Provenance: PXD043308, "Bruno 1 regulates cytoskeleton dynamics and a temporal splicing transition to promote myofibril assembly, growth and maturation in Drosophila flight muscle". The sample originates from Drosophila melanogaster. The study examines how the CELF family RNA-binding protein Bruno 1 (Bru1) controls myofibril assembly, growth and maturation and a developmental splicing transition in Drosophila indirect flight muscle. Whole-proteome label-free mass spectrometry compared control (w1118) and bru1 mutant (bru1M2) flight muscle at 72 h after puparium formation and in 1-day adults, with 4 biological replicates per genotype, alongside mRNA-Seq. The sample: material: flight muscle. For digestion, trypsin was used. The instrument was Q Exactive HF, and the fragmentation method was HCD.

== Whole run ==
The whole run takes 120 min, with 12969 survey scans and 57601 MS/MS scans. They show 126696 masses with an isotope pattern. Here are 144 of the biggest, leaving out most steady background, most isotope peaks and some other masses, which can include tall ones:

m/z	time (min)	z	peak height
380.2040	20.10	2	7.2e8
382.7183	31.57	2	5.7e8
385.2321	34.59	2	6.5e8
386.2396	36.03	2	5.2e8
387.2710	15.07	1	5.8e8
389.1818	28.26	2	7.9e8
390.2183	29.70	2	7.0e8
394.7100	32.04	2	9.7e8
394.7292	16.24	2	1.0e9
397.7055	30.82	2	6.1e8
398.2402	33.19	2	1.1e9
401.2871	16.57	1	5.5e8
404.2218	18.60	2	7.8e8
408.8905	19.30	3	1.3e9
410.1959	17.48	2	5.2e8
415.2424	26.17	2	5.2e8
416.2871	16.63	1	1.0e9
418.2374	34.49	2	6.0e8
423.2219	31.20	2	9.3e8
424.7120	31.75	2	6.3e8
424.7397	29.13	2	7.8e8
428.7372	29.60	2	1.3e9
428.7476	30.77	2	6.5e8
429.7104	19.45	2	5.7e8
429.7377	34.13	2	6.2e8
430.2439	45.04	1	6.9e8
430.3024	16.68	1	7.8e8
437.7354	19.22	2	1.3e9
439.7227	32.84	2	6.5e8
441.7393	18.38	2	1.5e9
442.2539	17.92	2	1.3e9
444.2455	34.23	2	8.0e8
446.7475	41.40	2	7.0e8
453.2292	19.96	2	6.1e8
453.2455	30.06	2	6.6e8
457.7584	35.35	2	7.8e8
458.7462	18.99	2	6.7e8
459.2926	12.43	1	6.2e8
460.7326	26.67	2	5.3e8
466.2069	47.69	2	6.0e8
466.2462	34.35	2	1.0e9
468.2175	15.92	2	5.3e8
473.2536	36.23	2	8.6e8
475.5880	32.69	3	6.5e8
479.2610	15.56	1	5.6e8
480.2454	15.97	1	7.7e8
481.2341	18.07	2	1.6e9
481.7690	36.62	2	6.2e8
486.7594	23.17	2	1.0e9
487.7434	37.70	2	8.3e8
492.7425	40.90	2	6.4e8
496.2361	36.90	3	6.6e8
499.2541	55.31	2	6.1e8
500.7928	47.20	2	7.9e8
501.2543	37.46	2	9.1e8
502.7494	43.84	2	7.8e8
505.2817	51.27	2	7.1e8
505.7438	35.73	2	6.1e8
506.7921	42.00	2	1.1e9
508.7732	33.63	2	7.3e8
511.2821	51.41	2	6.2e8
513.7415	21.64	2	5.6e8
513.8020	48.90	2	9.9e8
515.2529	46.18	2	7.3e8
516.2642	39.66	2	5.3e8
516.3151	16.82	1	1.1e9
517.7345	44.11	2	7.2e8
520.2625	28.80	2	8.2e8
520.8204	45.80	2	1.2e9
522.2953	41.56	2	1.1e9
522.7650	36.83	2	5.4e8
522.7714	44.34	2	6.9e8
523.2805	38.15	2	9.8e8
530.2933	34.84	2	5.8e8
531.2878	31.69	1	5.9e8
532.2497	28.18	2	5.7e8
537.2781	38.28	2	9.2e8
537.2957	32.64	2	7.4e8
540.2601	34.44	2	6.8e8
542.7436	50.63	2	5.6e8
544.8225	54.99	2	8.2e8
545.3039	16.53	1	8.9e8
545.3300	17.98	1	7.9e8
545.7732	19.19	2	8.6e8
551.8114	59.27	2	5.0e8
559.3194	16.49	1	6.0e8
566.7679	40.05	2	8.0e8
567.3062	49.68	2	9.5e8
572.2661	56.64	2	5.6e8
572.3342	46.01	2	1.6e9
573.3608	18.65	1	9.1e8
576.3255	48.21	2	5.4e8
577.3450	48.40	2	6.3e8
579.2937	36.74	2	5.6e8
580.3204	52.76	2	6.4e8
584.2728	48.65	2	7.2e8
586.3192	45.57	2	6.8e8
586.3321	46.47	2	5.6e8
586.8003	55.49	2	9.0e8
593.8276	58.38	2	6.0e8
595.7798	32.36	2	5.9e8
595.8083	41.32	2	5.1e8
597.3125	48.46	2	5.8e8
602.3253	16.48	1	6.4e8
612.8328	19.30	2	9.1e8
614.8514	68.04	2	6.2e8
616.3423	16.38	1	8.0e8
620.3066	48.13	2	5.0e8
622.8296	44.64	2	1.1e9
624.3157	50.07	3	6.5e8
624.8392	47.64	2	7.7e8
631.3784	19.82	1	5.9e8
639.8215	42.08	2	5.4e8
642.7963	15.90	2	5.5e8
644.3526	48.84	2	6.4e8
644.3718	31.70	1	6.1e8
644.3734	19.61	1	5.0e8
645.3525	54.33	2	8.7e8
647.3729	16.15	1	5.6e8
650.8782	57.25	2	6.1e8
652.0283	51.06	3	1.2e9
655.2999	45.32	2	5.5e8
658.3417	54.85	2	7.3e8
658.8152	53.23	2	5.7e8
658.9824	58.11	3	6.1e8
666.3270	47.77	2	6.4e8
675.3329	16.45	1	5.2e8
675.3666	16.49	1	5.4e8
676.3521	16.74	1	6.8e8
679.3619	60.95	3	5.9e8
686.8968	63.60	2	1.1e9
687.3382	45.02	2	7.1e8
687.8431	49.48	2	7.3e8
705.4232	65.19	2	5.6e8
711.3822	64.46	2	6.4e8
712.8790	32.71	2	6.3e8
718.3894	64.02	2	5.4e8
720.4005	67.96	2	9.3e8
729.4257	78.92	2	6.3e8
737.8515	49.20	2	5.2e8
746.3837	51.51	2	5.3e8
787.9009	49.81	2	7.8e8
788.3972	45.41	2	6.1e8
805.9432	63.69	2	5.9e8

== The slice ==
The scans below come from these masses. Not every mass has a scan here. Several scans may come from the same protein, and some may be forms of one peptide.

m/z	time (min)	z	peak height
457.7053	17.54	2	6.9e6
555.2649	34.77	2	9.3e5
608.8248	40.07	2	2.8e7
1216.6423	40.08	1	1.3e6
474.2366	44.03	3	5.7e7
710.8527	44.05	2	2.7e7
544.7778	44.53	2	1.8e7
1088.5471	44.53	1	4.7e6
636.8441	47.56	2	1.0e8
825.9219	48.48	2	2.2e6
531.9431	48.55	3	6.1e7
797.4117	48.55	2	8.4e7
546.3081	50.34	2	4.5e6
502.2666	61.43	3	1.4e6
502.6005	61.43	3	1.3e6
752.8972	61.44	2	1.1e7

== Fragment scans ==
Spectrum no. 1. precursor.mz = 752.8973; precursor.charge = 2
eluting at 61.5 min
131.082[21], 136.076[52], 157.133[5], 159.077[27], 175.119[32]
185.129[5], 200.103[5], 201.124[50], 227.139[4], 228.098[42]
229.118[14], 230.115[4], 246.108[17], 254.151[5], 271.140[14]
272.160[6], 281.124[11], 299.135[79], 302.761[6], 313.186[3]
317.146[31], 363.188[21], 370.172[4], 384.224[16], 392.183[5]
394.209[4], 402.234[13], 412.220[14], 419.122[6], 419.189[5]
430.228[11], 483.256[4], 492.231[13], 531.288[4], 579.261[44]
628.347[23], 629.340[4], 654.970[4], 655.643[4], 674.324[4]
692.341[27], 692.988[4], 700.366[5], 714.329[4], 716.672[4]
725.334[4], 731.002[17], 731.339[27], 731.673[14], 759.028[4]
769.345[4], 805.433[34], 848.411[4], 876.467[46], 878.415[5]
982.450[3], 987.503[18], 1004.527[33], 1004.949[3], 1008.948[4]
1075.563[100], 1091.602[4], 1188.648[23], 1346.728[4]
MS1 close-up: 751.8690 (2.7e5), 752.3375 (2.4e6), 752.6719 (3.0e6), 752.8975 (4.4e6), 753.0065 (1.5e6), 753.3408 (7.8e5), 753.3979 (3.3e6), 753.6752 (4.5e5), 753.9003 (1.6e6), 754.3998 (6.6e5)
Leading candidate: SASAIAQALLSESEK
Reliability: very strong, 99%
Also possible: -
From: Paramyosin, short form (Prm, P35416)
What each peak is:
131.082[21] <a2>, 136.076[52] <n/a>, 157.133[5] <AI-CO internal>, 159.077[27] <b2>, 175.119[32] <n/a>
185.129[5] <AI internal>, 200.103[5] <AQ internal>, 201.124[50] <LS internal>, 227.139[4] <n/a>, 228.098[42] <b3-H2O>
229.118[14] <n/a>, 230.115[4] <ASA internal>, 246.108[17] <b3>, 254.151[5] <SAI-H2O internal>, 271.140[14] <AQA internal>
272.160[6] <SAI internal>, 281.124[11] <n/a>, 299.135[79] <b4-H2O>, 302.761[6] <n/a>, 313.186[3] <IAQ internal>
317.146[31] <b4>, 363.188[21] <y3>, 370.172[4] <n/a>, 384.224[16] <AIAQ internal>, 392.183[5] <n/a>
394.209[4] <y7-H2O²⁺>, 402.234[13] <a5>, 412.220[14] <b5-H2O>, 419.122[6] <n/a>, 419.189[5] <n/a>
430.228[11] <b5>, 483.256[4] <b6-H2O>, 492.231[13] <y4>, 531.288[4] <n/a>, 579.261[44] <y5>
628.347[23] <n/a>, 629.340[4] <n/a>, 654.970[4] <n/a>, 655.643[4] <n/a>, 674.324[4] <n/a>
692.341[27] <y6>, 692.988[4] <n/a>, 700.366[5] <b8>, 714.329[4] <n/a>, 716.672[4] <n/a>
725.334[4] <n/a>, 731.002[17] <n/a>, 731.339[27] <n/a>, 731.673[14] <n/a>, 759.028[4] <n/a>
769.345[4] <n/a>, 805.433[34] <y7>, 848.411[4] <n/a>, 876.467[46] <y8>, 878.415[5] <n/a>
982.450[3] <n/a>, 987.503[18] <y9-NH3>, 1004.527[33] <y9>, 1004.949[3] <n/a>, 1008.948[4] <n/a>
1075.563[100] <y10>, 1091.602[4] <n/a>, 1188.648[23] <y11>, 1346.728[4] <y13>

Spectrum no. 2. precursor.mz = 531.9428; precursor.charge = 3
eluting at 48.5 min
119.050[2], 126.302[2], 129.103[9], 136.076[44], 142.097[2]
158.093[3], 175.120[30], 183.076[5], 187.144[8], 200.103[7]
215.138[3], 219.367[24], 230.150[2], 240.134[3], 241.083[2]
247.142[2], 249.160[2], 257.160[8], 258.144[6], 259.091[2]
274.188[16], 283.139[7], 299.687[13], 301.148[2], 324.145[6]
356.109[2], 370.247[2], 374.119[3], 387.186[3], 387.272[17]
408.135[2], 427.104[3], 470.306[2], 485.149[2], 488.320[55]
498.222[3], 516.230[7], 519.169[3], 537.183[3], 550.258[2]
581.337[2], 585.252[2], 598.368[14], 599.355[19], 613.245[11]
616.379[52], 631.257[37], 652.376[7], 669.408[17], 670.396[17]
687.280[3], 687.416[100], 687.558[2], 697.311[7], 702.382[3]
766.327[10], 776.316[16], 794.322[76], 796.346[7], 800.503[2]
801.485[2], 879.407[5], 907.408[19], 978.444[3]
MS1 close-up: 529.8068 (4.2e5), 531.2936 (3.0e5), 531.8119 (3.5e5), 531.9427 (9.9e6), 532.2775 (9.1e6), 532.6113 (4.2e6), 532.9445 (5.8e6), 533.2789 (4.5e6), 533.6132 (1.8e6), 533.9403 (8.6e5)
Leading candidate: KEEEDYIAQTLVR
Reliability: very strong, 99%
Also possible: -
From: Paramyosin, short form (Prm, P35416)
What each peak is:
119.050[2] <n/a>, 126.302[2] <n/a>, 129.103[9] <n/a>, 136.076[44] <imm(Y)>, 142.097[2] <n/a>
158.093[3] <y1-NH3>, 175.120[30] <y1>, 183.076[5] <n/a>, 187.144[8] <TL-CO internal>, 200.103[7] <AQ internal>
215.138[3] <TL internal>, 219.367[24] <n/a>, 230.150[2] <a2>, 240.134[3] <b2-H2O>, 241.083[2] <EE-H2O internal>
247.142[2] <n/a>, 249.160[2] <n/a>, 257.160[8] <y2-NH3>, 258.144[6] <b2>, 259.091[2] <EE internal>
274.188[16] <y2>, 283.139[7] <n/a>, 299.687[13] <y5-H2O²⁺>, 301.148[2] <n/a>, 324.145[6] <n/a>
356.109[2] <EED-H2O internal>, 370.247[2] <y3-NH3>, 374.119[3] <EED internal>, 387.186[3] <b3>, 387.272[17] <y3>
408.135[2] <n/a>, 427.104[3] <n/a>, 470.306[2] <y4-H2O>, 485.149[2] <n/a>, 488.320[55] <y4>
498.222[3] <b4-H2O>, 516.230[7] <b4>, 519.169[3] <n/a>, 537.183[3] <EEDY internal>, 550.258[2] <n/a>
581.337[2] <n/a>, 585.252[2] <n/a>, 598.368[14] <y5-H2O>, 599.355[19] <y5-NH3>, 613.245[11] <b5-H2O>
616.379[52] <y5>, 631.257[37] <b5>, 652.376[7] <n/a>, 669.408[17] <y6-H2O>, 670.396[17] <n/a>
687.280[3] <n/a>, 687.416[100] <y6>, 687.558[2] <n/a>, 697.311[7] <n/a>, 702.382[3] <n/a>
766.327[10] <a6>, 776.316[16] <b6-H2O>, 794.322[76] <b6>, 796.346[7] <n/a>, 800.503[2] <y7>
801.485[2] <n/a>, 879.407[5] <a7>, 907.408[19] <b7>, 978.444[3] <b8>

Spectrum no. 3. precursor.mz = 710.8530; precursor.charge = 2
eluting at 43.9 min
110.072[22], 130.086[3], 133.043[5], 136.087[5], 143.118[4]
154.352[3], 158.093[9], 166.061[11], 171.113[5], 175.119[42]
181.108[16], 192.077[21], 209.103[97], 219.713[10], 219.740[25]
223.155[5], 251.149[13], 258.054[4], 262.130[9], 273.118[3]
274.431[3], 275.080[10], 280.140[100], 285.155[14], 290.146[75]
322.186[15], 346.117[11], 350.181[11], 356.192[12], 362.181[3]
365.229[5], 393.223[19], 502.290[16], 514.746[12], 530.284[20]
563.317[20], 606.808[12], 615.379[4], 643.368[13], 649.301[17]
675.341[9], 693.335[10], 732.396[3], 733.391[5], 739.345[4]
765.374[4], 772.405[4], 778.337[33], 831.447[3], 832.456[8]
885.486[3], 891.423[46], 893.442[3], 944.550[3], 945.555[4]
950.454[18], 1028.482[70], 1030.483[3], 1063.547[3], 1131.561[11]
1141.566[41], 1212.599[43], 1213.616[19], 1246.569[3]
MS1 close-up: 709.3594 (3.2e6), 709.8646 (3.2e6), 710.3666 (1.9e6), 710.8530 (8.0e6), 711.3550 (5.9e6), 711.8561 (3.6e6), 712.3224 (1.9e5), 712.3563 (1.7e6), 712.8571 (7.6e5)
Leading candidate: AHALHIELMDDR
Reliability: very strong, 99%
Also possible: -
From: Paramyosin, short form (Prm, P35416)
What each peak is:
110.072[22] <imm(H)>, 130.086[3] <n/a>, 133.043[5] <n/a>, 136.087[5] <n/a>, 143.118[4] <n/a>
154.352[3] <n/a>, 158.093[9] <y1-NH3>, 166.061[11] <n/a>, 171.113[5] <n/a>, 175.119[42] <y1>
181.108[16] <a2>, 192.077[21] <n/a>, 209.103[97] <b2>, 219.713[10] <n/a>, 219.740[25] <n/a>
223.155[5] <LH-CO internal>, 251.149[13] <LH internal>, 258.054[4] <n/a>, 262.130[9] <b3-H2O>, 273.118[3] <y2-NH3>
274.431[3] <n/a>, 275.080[10] <n/a>, 280.140[100] <b3>, 285.155[14] <n/a>, 290.146[75] <y2>
322.186[15] <b6²⁺>, 346.117[11] <n/a>, 350.181[11] <n/a>, 356.192[12] <n/a>, 362.181[3] <n/a>
365.229[5] <a4>, 393.223[19] <b4>, 502.290[16] <a5>, 514.746[12] <y8²⁺>, 530.284[20] <b5>
563.317[20] <n/a>, 606.808[12] <y10²⁺>, 615.379[4] <n/a>, 643.368[13] <b6>, 649.301[17] <y5>
675.341[9] <y11²⁺>, 693.335[10] <n/a>, 732.396[3] <n/a>, 733.391[5] <n/a>, 739.345[4] <n/a>
765.374[4] <n/a>, 772.405[4] <b7>, 778.337[33] <y6>, 831.447[3] <n/a>, 832.456[8] <n/a>
885.486[3] <b8>, 891.423[46] <y7>, 893.442[3] <n/a>, 944.550[3] <n/a>, 945.555[4] <n/a>
950.454[18] <n/a>, 1028.482[70] <y8>, 1030.483[3] <n/a>, 1063.547[3] <n/a>, 1131.561[11] <b10>
1141.566[41] <y9>, 1212.599[43] <y10>, 1213.616[19] <n/a>, 1246.569[3] <n/a>

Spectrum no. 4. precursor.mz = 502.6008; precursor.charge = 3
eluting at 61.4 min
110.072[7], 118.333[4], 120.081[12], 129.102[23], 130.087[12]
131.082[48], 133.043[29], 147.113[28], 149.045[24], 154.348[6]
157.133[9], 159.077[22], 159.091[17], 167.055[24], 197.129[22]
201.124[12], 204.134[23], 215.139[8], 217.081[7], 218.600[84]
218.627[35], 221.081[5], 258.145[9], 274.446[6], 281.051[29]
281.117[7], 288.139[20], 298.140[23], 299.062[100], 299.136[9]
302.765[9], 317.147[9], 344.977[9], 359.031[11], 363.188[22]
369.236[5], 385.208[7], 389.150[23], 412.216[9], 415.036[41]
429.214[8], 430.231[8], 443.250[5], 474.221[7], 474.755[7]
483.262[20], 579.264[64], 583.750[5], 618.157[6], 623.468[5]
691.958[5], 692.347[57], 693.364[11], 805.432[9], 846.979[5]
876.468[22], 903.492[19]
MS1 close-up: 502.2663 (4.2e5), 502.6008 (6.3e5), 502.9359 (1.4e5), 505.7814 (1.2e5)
Leading candidate: SASAIAQALLSESEK isolated at M+1
Reliability: very strong, 99%
Also possible: -
From: Paramyosin, short form (Prm, P35416)
What each peak is:
110.072[7] <n/a>, 118.333[4] <n/a>, 120.081[12] <n/a>, 129.102[23] <y1-H2O>, 130.087[12] <y1-NH3>
131.082[48] <a2>, 133.043[29] <n/a>, 147.113[28] <y1>, 149.045[24] <n/a>, 154.348[6] <n/a>
157.133[9] <n/a>, 159.077[22] <b2>, 159.091[17] <n/a>, 167.055[24] <n/a>, 197.129[22] <n/a>
201.124[12] <n/a>, 204.134[23] <n/a>, 215.139[8] <n/a>, 217.081[7] <n/a>, 218.600[84] <n/a>
218.627[35] <n/a>, 221.081[5] <n/a>, 258.145[9] <y2-H2O>, 274.446[6] <n/a>, 281.051[29] <n/a>
281.117[7] <n/a>, 288.139[20] <n/a>, 298.140[23] <n/a>, 299.062[100] <n/a>, 299.136[9] <b4-H2O>
302.765[9] <n/a>, 317.147[9] <b4>, 344.977[9] <n/a>, 359.031[11] <n/a>, 363.188[22] <y3>
369.236[5] <n/a>, 385.208[7] <n/a>, 389.150[23] <n/a>, 412.216[9] <b5-H2O>, 415.036[41] <n/a>
429.214[8] <n/a>, 430.231[8] <b5>, 443.250[5] <LLSE internal>, 474.221[7] <y4-H2O>, 474.755[7] <n/a>
483.262[20] <b6-H2O>, 579.264[64] <y5>, 583.750[5] <n/a>, 618.157[6] <n/a>, 623.468[5] <n/a>
691.958[5] <n/a>, 692.347[57] <y6>, 693.364[11] <n/a>, 805.432[9] <y7>, 846.979[5] <n/a>
876.468[22] <y8>, 903.492[19] <n/a>

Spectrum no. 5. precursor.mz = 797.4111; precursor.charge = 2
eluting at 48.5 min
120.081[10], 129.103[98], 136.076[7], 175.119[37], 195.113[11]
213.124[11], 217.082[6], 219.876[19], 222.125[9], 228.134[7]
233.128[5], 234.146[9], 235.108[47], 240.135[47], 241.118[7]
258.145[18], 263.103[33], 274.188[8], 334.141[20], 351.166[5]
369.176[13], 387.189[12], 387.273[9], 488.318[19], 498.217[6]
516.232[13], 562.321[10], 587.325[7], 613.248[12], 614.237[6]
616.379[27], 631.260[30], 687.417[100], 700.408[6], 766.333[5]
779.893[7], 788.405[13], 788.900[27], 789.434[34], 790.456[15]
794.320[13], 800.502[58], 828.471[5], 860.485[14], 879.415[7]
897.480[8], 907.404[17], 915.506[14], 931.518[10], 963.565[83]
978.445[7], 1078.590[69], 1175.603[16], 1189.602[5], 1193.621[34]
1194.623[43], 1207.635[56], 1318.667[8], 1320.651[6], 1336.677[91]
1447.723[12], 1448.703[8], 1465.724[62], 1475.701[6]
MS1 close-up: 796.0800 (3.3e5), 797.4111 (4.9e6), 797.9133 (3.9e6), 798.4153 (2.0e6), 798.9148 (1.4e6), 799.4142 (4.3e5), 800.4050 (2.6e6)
The same neutral mass as scan 2, at another charge and at about the same time. Shared peaks include that scan's b8, y1, y2, y3, y4, y5, y6 and y7.
Leading candidate: KEEEDYIAQTLVR
Reliability: very strong, 99%
Also possible: -
From: Paramyosin, short form (Prm, P35416)
What each peak is:
120.081[10] <n/a>, 129.103[98] <n/a>, 136.076[7] <imm(Y)>, 175.119[37] <y1>, 195.113[11] <n/a>
213.124[11] <n/a>, 217.082[6] <n/a>, 219.876[19] <n/a>, 222.125[9] <n/a>, 228.134[7] <n/a>
233.128[5] <n/a>, 234.146[9] <n/a>, 235.108[47] <n/a>, 240.135[47] <b2-H2O>, 241.118[7] <b2-NH3>
258.145[18] <b2>, 263.103[33] <n/a>, 274.188[8] <y2>, 334.141[20] <n/a>, 351.166[5] <n/a>
369.176[13] <b3-H2O>, 387.189[12] <b3>, 387.273[9] <y3>, 488.318[19] <y4>, 498.217[6] <b4-H2O>
516.232[13] <b4>, 562.321[10] <n/a>, 587.325[7] <n/a>, 613.248[12] <b5-H2O>, 614.237[6] <b5-NH3>
616.379[27] <y5>, 631.260[30] <b5>, 687.417[100] <y6>, 700.408[6] <n/a>, 766.333[5] <a6>
779.893[7] <n/a>, 788.405[13] <p-H2O²⁺>, 788.900[27] <p-NH3²⁺>, 789.434[34] <n/a>, 790.456[15] <n/a>
794.320[13] <b6>, 800.502[58] <y7>, 828.471[5] <n/a>, 860.485[14] <n/a>, 879.415[7] <a7>
897.480[8] <n/a>, 907.404[17] <b7>, 915.506[14] <n/a>, 931.518[10] <n/a>, 963.565[83] <y8>
978.445[7] <b8>, 1078.590[69] <y9>, 1175.603[16] <n/a>, 1189.602[5] <n/a>, 1193.621[34] <n/a>
1194.623[43] <n/a>, 1207.635[56] <y10>, 1318.667[8] <y11-H2O>, 1320.651[6] <n/a>, 1336.677[91] <y11>
1447.723[12] <y12-H2O>, 1448.703[8] <y12-NH3>, 1465.724[62] <y12>, 1475.701[6] <n/a>

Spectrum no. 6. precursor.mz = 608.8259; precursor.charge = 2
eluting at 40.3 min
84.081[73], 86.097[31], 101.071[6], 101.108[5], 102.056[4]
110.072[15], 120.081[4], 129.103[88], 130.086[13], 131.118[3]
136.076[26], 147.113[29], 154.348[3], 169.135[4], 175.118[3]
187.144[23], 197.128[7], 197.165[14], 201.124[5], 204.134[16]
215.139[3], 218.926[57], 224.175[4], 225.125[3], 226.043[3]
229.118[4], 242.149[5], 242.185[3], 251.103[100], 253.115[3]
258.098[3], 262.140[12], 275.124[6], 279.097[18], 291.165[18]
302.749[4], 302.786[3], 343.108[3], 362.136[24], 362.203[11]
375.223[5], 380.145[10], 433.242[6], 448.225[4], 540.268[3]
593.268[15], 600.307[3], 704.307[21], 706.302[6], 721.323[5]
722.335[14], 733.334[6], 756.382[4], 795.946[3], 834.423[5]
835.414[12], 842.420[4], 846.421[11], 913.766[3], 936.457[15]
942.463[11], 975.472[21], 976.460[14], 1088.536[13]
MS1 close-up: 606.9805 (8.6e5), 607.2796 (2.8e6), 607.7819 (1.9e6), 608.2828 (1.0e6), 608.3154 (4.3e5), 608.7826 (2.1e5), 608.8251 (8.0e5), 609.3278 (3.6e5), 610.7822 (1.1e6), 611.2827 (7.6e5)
Leading candidate: KIELDNELDK
Reliability: very strong, 99%
Also possible: -
From: Paramyosin, short form (Prm, P35416)
What each peak is:
84.081[73] <imm(K-NH3)>, 86.097[31] <imm(L/I)>, 101.071[6] <n/a>, 101.108[5] <a1>, 102.056[4] <imm(E)>
110.072[15] <n/a>, 120.081[4] <n/a>, 129.103[88] <y1-H2O>, 130.086[13] <y1-NH3>, 131.118[3] <n/a>
136.076[26] <n/a>, 147.113[29] <y1>, 154.348[3] <n/a>, 169.135[4] <n/a>, 175.118[3] <n/a>
187.144[23] <n/a>, 197.128[7] <n/a>, 197.165[14] <n/a>, 201.124[5] <n/a>, 204.134[16] <n/a>
215.139[3] <n/a>, 218.926[57] <n/a>, 224.175[4] <b2-H2O>, 225.125[3] <n/a>, 226.043[3] <n/a>
229.118[4] <n/a>, 242.149[5] <n/a>, 242.185[3] <b2>, 251.103[100] <n/a>, 253.115[3] <n/a>
258.098[3] <n/a>, 262.140[12] <y2>, 275.124[6] <n/a>, 279.097[18] <n/a>, 291.165[18] <b5-H2O²⁺>
302.749[4] <n/a>, 302.786[3] <n/a>, 343.108[3] <n/a>, 362.136[24] <n/a>, 362.203[11] <n/a>
375.223[5] <y3>, 380.145[10] <n/a>, 433.242[6] <n/a>, 448.225[4] <n/a>, 540.268[3] <n/a>
593.268[15] <n/a>, 600.307[3] <p-NH3²⁺>, 704.307[21] <n/a>, 706.302[6] <n/a>, 721.323[5] <n/a>
722.335[14] <n/a>, 733.334[6] <y6>, 756.382[4] <n/a>, 795.946[3] <n/a>, 834.423[5] <n/a>
835.414[12] <n/a>, 842.420[4] <b7>, 846.421[11] <y7>, 913.766[3] <n/a>, 936.457[15] <n/a>
942.463[11] <n/a>, 975.472[21] <y8>, 976.460[14] <n/a>, 1088.536[13] <y9>

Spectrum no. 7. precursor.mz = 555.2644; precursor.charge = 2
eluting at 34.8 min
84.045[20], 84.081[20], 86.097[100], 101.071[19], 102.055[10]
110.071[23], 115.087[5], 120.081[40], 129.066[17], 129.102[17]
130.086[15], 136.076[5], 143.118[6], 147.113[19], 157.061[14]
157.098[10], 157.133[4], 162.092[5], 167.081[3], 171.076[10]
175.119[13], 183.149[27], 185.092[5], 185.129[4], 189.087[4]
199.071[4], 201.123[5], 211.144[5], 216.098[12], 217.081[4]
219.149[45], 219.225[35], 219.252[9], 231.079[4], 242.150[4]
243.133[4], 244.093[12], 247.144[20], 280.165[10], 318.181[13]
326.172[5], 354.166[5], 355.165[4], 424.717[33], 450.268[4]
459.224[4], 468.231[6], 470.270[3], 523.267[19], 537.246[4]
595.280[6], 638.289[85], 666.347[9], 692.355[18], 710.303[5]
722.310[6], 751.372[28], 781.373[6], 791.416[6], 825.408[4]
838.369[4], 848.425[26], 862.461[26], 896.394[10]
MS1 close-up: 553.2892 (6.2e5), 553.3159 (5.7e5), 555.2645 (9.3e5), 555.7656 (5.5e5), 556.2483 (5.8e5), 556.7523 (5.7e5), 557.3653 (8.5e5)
Leading candidate: SSSPLDGQYR
Reliability: very strong, 99%
Also possible: -
From: Paramyosin, short form (Prm, P35416)
What each peak is:
84.045[20] <imm(Q-NH3)>, 84.081[20] <n/a>, 86.097[100] <imm(L/I)>, 101.071[19] <imm(Q)>, 102.055[10] <n/a>
110.071[23] <n/a>, 115.087[5] <n/a>, 120.081[40] <n/a>, 129.066[17] <n/a>, 129.102[17] <n/a>
130.086[15] <n/a>, 136.076[5] <imm(Y)>, 143.118[6] <n/a>, 147.113[19] <n/a>, 157.061[14] <b2-H2O>
157.098[10] <n/a>, 157.133[4] <n/a>, 162.092[5] <n/a>, 167.081[3] <n/a>, 171.076[10] <n/a>
175.119[13] <y1>, 183.149[27] <n/a>, 185.092[5] <n/a>, 185.129[4] <n/a>, 189.087[4] <n/a>
199.071[4] <n/a>, 201.123[5] <n/a>, 211.144[5] <n/a>, 216.098[12] <n/a>, 217.081[4] <n/a>
219.149[45] <n/a>, 219.225[35] <n/a>, 219.252[9] <n/a>, 231.079[4] <n/a>, 242.150[4] <n/a>
243.133[4] <n/a>, 244.093[12] <b3-H2O>, 247.144[20] <n/a>, 280.165[10] <n/a>, 318.181[13] <n/a>
326.172[5] <PLD internal>, 354.166[5] <n/a>, 355.165[4] <n/a>, 424.717[33] <y7²⁺>, 450.268[4] <n/a>
459.224[4] <y8-H2O²⁺>, 468.231[6] <y8²⁺>, 470.270[3] <n/a>, 523.267[19] <y4>, 537.246[4] <n/a>
595.280[6] <n/a>, 638.289[85] <y5>, 666.347[9] <n/a>, 692.355[18] <n/a>, 710.303[5] <n/a>
722.310[6] <n/a>, 751.372[28] <y6>, 781.373[6] <n/a>, 791.416[6] <n/a>, 825.408[4] <n/a>
838.369[4] <n/a>, 848.425[26] <y7>, 862.461[26] <n/a>, 896.394[10] <n/a>

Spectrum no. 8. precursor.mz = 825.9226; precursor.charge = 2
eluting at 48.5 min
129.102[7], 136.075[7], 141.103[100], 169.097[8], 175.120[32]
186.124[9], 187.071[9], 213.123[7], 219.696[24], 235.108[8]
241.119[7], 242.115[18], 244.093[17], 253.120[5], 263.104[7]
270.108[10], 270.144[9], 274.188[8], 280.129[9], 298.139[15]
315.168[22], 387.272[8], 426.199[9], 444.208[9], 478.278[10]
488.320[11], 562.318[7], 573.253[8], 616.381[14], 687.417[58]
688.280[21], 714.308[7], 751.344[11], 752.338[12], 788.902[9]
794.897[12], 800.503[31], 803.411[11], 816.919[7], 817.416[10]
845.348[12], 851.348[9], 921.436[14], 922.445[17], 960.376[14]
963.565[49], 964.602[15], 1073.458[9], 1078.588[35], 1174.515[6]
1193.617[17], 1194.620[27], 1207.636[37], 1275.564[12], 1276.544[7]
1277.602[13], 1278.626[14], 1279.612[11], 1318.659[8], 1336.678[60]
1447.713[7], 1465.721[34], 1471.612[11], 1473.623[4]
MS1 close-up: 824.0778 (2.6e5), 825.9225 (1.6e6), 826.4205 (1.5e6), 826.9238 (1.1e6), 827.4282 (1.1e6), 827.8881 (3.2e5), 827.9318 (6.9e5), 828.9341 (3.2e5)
Compared with scan 5, the neutral mass is about 57.02 Da heavier. Recurring here: scan 5's y5, y6, y7, y8, y9, y10, y11 and y12. Shifted by that mass: that scan's b2 to 315.168, b3 to 444.208, b4 to 573.253, b5 to 688.280, b6 to 851.348.
Leading candidate: (+57.02)-KEEEDYIAQTLVR
Reliability: moderate, 65%
Also possible: K(+57.02)EEEDYIAQTLVR (very weak, 25%)
Positional isomers that this scan does not fully resolve.
From: Paramyosin, short form (Prm, P35416)
What each peak is, taking the likeliest candidate:
129.102[7] <n/a>, 136.075[7] <imm(Y)>, 141.103[100] <n/a>, 169.097[8] <n/a>, 175.120[32] <y1>
186.124[9] <b1>, 187.071[9] <n/a>, 213.123[7] <n/a>, 219.696[24] <n/a>, 235.108[8] <n/a>
241.119[7] <n/a>, 242.115[18] <n/a>, 244.093[17] <n/a>, 253.120[5] <n/a>, 263.104[7] <n/a>
270.108[10] <n/a>, 270.144[9] <n/a>, 274.188[8] <y2>, 280.129[9] <n/a>, 298.139[15] <b2-NH3>
315.168[22] <b2>, 387.272[8] <y3>, 426.199[9] <b3-H2O>, 444.208[9] <b3>, 478.278[10] <n/a>
488.320[11] <y4>, 562.318[7] <n/a>, 573.253[8] <b4>, 616.381[14] <y5>, 687.417[58] <y6>
688.280[21] <b5>, 714.308[7] <n/a>, 751.344[11] <n/a>, 752.338[12] <n/a>, 788.902[9] <n/a>
794.897[12] <n/a>, 800.503[31] <y7>, 803.411[11] <n/a>, 816.919[7] <p-H2O²⁺>, 817.416[10] <p-NH3²⁺>
845.348[12] <n/a>, 851.348[9] <b6>, 921.436[14] <n/a>, 922.445[17] <n/a>, 960.376[14] <n/a>
963.565[49] <y8>, 964.602[15] <n/a>, 1073.458[9] <n/a>, 1078.588[35] <y9>, 1174.515[6] <n/a>
1193.617[17] <n/a>, 1194.620[27] <n/a>, 1207.636[37] <y10>, 1275.564[12] <n/a>, 1276.544[7] <n/a>
1277.602[13] <n/a>, 1278.626[14] <n/a>, 1279.612[11] <n/a>, 1318.659[8] <y11-H2O>, 1336.678[60] <y11>
1447.713[7] <y12-H2O>, 1465.721[34] <y12>, 1471.612[11] <n/a>, 1473.623[4] <n/a>

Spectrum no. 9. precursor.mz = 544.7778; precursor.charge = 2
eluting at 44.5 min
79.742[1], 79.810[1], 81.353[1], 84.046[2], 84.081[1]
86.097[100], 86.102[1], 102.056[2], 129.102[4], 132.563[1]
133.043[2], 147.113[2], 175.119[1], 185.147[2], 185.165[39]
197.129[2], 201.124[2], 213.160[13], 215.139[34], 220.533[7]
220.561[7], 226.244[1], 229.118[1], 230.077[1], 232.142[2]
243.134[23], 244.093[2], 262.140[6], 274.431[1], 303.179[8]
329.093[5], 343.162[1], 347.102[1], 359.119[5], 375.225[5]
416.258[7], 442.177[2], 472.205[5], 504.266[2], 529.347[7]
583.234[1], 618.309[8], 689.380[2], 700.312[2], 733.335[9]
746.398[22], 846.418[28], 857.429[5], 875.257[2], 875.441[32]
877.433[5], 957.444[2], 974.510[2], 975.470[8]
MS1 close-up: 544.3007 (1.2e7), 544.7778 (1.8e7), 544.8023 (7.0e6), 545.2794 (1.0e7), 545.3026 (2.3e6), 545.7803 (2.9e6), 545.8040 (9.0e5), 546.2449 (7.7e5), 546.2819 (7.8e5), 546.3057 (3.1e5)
Relative to scan 6, the neutral mass is about 128.10 Da lighter. Recurring here: scan 6's y1, y2, y3, y6, y7 and y8.
Leading candidate: IELDNELDK
Reliability: very strong, 99%
Also possible: -
From: Paramyosin, short form (Prm, P35416)
What each peak is:
79.742[1] <n/a>, 79.810[1] <n/a>, 81.353[1] <n/a>, 84.046[2] <imm(E-H2O)>, 84.081[1] <imm(K-NH3)>
86.097[100] <imm(L/I)>, 86.102[1] <n/a>, 102.056[2] <imm(E)>, 129.102[4] <y1-H2O>, 132.563[1] <n/a>
133.043[2] <n/a>, 147.113[2] <y1>, 175.119[1] <n/a>, 185.147[2] <n/a>, 185.165[39] <n/a>
197.129[2] <n/a>, 201.124[2] <LD-CO internal>, 213.160[13] <n/a>, 215.139[34] <a2>, 220.533[7] <n/a>
220.561[7] <n/a>, 226.244[1] <n/a>, 229.118[1] <LD internal>, 230.077[1] <DN internal>, 232.142[2] <n/a>
243.134[23] <b2>, 244.093[2] <NE internal>, 262.140[6] <y2>, 274.431[1] <n/a>, 303.179[8] <n/a>
329.093[5] <n/a>, 343.162[1] <LDN internal>, 347.102[1] <n/a>, 359.119[5] <DNE internal>, 375.225[5] <y3>
416.258[7] <n/a>, 442.177[2] <n/a>, 472.205[5] <ELDN internal>, 504.266[2] <y4>, 529.347[7] <n/a>
583.234[1] <n/a>, 618.309[8] <y5>, 689.380[2] <n/a>, 700.312[2] <n/a>, 733.335[9] <y6>
746.398[22] <n/a>, 846.418[28] <y7>, 857.429[5] <n/a>, 875.257[2] <n/a>, 875.441[32] <n/a>
877.433[5] <n/a>, 957.444[2] <y8-H2O>, 974.510[2] <n/a>, 975.470[8] <y8>
Probably mixed in: LVEGC(+57.02)LIAGR, charge 2, m/z 544.30; its peaks: y1 175.119, b2 213.160, y2 232.142, y3 303.179, y4 416.258, y5 529.347, y6 689.380, y7 746.398, y8 875.441, y9 974.510

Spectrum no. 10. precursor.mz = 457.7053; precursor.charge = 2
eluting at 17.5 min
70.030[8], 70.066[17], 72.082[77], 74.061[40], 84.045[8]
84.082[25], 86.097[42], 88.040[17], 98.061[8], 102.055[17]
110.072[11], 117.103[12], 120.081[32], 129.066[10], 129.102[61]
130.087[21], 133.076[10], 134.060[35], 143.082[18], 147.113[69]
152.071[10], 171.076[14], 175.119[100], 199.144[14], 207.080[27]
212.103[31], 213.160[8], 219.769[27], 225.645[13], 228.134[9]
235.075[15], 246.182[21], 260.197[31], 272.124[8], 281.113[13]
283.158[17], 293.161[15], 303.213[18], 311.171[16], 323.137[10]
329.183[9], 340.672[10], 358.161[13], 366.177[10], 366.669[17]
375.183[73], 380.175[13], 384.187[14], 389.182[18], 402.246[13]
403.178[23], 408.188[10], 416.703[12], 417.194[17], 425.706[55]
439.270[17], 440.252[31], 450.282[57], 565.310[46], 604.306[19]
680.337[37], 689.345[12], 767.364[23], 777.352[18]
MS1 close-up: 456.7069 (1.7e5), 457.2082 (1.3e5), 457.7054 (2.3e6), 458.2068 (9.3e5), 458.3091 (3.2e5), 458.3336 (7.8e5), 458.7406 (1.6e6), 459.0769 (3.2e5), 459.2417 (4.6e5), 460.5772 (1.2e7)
Leading candidate: M(+15.99)SDDFKR
Reliability: very strong, 99%
Also possible: -
From: Paramyosin, short form (Prm, P35416)
What each peak is:
70.030[8] <n/a>, 70.066[17] <n/a>, 72.082[77] <n/a>, 74.061[40] <n/a>, 84.045[8] <n/a>
84.082[25] <imm(K-NH3)>, 86.097[42] <n/a>, 88.040[17] <imm(D)>, 98.061[8] <n/a>, 102.055[17] <n/a>
110.072[11] <n/a>, 117.103[12] <n/a>, 120.081[32] <imm(F)>, 129.066[10] <n/a>, 129.102[61] <n/a>
130.087[21] <n/a>, 133.076[10] <n/a>, 134.060[35] <n/a>, 143.082[18] <n/a>, 147.113[69] <n/a>
152.071[10] <n/a>, 171.076[14] <b2-CH4SO>, 175.119[100] <y1>, 199.144[14] <n/a>, 207.080[27] <a2>
212.103[31] <n/a>, 213.160[8] <n/a>, 219.769[27] <n/a>, 225.645[13] <n/a>, 228.134[9] <n/a>
235.075[15] <b2>, 246.182[21] <n/a>, 260.197[31] <n/a>, 272.124[8] <n/a>, 281.113[13] <n/a>
283.158[17] <y4²⁺>, 293.161[15] <n/a>, 303.213[18] <y2>, 311.171[16] <n/a>, 323.137[10] <n/a>
329.183[9] <n/a>, 340.672[10] <y5²⁺>, 358.161[13] <n/a>, 366.177[10] <n/a>, 366.669[17] <n/a>
375.183[73] <y6-H2O²⁺>, 380.175[13] <n/a>, 384.187[14] <y6²⁺>, 389.182[18] <n/a>, 402.246[13] <n/a>
403.178[23] <n/a>, 408.188[10] <n/a>, 416.703[12] <n/a>, 417.194[17] <n/a>, 425.706[55] <p-CH4SO²⁺>
439.270[17] <n/a>, 440.252[31] <n/a>, 450.282[57] <y3>, 565.310[46] <y4>, 604.306[19] <n/a>
680.337[37] <y5>, 689.345[12] <n/a>, 767.364[23] <y6>, 777.352[18] <n/a>

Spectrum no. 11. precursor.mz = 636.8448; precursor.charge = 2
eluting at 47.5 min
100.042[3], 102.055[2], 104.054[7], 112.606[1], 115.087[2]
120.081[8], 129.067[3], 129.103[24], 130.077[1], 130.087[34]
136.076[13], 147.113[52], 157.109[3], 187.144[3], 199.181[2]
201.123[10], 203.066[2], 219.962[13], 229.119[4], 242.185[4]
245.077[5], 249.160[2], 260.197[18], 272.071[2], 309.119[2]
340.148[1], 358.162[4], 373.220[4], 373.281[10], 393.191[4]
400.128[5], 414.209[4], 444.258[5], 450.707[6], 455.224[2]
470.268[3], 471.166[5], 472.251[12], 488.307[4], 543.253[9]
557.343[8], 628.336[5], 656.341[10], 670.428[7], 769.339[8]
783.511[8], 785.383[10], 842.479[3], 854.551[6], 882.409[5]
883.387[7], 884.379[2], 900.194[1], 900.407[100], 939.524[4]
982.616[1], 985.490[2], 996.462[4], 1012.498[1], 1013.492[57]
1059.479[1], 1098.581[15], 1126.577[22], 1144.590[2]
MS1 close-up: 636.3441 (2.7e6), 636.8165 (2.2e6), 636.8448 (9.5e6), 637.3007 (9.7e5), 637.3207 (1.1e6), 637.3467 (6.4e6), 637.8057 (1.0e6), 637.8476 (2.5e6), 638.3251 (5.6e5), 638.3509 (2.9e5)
Leading candidate: RQEELEDLIK
Reliability: very strong, 99%
Also possible: -
From: Paramyosin, short form (Prm, P35416)
What each peak is:
100.042[3] <n/a>, 102.055[2] <imm(E)>, 104.054[7] <n/a>, 112.606[1] <n/a>, 115.087[2] <n/a>
120.081[8] <n/a>, 129.067[3] <n/a>, 129.103[24] <y1-H2O>, 130.077[1] <n/a>, 130.087[34] <y1-NH3>
136.076[13] <n/a>, 147.113[52] <y1>, 157.109[3] <n/a>, 187.144[3] <n/a>, 199.181[2] <n/a>
201.123[10] <DL-CO internal>, 203.066[2] <n/a>, 219.962[13] <n/a>, 229.119[4] <DL internal>, 242.185[4] <y2-H2O>
245.077[5] <ED internal>, 249.160[2] <n/a>, 260.197[18] <y2>, 272.071[2] <n/a>, 309.119[2] <n/a>
340.148[1] <LED-H2O internal>, 358.162[4] <LED internal>, 373.220[4] <n/a>, 373.281[10] <y3>, 393.191[4] <b6²⁺>
400.128[5] <n/a>, 414.209[4] <b3>, 444.258[5] <n/a>, 450.707[6] <b7²⁺>, 455.224[2] <n/a>
470.268[3] <n/a>, 471.166[5] <n/a>, 472.251[12] <n/a>, 488.307[4] <y4>, 543.253[9] <b4>
557.343[8] <n/a>, 628.336[5] <p-NH3²⁺>, 656.341[10] <b5>, 670.428[7] <n/a>, 769.339[8] <n/a>
783.511[8] <n/a>, 785.383[10] <b6>, 842.479[3] <n/a>, 854.551[6] <n/a>, 882.409[5] <n/a>
883.387[7] <b7-NH3>, 884.379[2] <n/a>, 900.194[1] <n/a>, 900.407[100] <b7>, 939.524[4] <n/a>
982.616[1] <n/a>, 985.490[2] <a8>, 996.462[4] <b8-NH3>, 1012.498[1] <n/a>, 1013.492[57] <b8>
1059.479[1] <n/a>, 1098.581[15] <a9>, 1126.577[22] <b9>, 1144.590[2] <n/a>

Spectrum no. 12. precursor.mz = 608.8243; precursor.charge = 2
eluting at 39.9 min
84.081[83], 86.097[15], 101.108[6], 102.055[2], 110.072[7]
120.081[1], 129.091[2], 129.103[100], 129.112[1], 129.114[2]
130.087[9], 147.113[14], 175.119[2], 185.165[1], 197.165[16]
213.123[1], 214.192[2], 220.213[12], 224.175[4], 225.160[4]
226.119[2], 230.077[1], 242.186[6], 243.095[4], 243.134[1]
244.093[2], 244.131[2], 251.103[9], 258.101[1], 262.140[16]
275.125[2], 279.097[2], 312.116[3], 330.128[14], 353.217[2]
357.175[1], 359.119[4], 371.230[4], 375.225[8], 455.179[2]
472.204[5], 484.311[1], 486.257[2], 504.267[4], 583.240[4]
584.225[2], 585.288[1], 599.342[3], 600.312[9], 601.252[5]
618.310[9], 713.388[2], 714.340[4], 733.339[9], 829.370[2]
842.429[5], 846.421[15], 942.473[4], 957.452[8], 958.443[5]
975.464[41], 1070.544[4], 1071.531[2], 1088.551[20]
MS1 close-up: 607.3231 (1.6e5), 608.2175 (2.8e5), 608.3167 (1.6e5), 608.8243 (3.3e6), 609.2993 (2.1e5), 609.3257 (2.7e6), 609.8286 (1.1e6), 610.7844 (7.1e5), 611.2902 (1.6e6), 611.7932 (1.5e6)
Same precursor as scan 6 and at about the same time. Shared peaks include scan 6's b7, y1, y2, y3, y6, y7, y8 and y9.
Leading candidate: KIELDNELDK
Reliability: very strong, 99%
Also possible: -
From: Paramyosin, short form (Prm, P35416)
What each peak is:
84.081[83] <imm(K-NH3)>, 86.097[15] <imm(L/I)>, 101.108[6] <a1>, 102.055[2] <imm(E)>, 110.072[7] <n/a>
120.081[1] <n/a>, 129.091[2] <n/a>, 129.103[100] <y1-H2O>, 129.112[1] <n/a>, 129.114[2] <n/a>
130.087[9] <y1-NH3>, 147.113[14] <y1>, 175.119[2] <n/a>, 185.165[1] <n/a>, 197.165[16] <n/a>
213.123[1] <n/a>, 214.192[2] <a2>, 220.213[12] <n/a>, 224.175[4] <b2-H2O>, 225.160[4] <b2-NH3>
226.119[2] <n/a>, 230.077[1] <DN internal>, 242.186[6] <b2>, 243.095[4] <n/a>, 243.134[1] <IE internal>
244.093[2] <NE internal>, 244.131[2] <y2-H2O>, 251.103[9] <n/a>, 258.101[1] <n/a>, 262.140[16] <y2>
275.125[2] <n/a>, 279.097[2] <n/a>, 312.116[3] <n/a>, 330.128[14] <n/a>, 353.217[2] <b3-H2O>
357.175[1] <NEL internal>, 359.119[4] <DNE internal>, 371.230[4] <b3>, 375.225[8] <y3>, 455.179[2] <n/a>
472.204[5] <ELDN internal>, 484.311[1] <b4>, 486.257[2] <y4-H2O>, 504.267[4] <y4>, 583.240[4] <n/a>
584.225[2] <n/a>, 585.288[1] <n/a>, 599.342[3] <b5>, 600.312[9] <p-NH3²⁺>, 601.252[5] <n/a>
618.310[9] <y5>, 713.388[2] <b6>, 714.340[4] <n/a>, 733.339[9] <y6>, 829.370[2] <n/a>
842.429[5] <b7>, 846.421[15] <y7>, 942.473[4] <n/a>, 957.452[8] <y8-H2O>, 958.443[5] <y8-NH3>
975.464[41] <y8>, 1070.544[4] <b9>, 1071.531[2] <y9-NH3>, 1088.551[20] <y9>

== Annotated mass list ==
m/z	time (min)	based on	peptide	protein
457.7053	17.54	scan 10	M(+15.99)SDDFKR	Prm
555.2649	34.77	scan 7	SSSPLDGQYR	Prm
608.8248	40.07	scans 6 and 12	KIELDNELDK	Prm
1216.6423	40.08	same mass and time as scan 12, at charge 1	KIELDNELDK	Prm
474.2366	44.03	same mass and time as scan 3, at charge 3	AHALHIELMDDR	Prm
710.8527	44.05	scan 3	AHALHIELMDDR	Prm
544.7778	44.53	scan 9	IELDNELDK	Prm
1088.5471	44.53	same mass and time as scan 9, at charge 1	IELDNELDK	Prm
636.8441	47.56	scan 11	RQEELEDLIK	Prm
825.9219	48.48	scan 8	(+57.02)-KEEEDYIAQTLVR (site uncertain)	Prm
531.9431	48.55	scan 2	KEEEDYIAQTLVR	Prm
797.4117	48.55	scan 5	KEEEDYIAQTLVR	Prm
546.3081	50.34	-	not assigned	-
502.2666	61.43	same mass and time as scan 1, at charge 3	SASAIAQALLSESEK	Prm
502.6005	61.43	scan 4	SASAIAQALLSESEK isolated at M+1	Prm
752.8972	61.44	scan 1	SASAIAQALLSESEK	Prm

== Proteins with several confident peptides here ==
- Scans 1, 2, 3, 4, 5, 6, 7, 8, 9, 10, 11 and 12: 8 peptides of Paramyosin, short form (Prm, P35416). These scans cover residues 133-142, 154-170, 176-190, 197-209 and 221-242 of its 640 residues.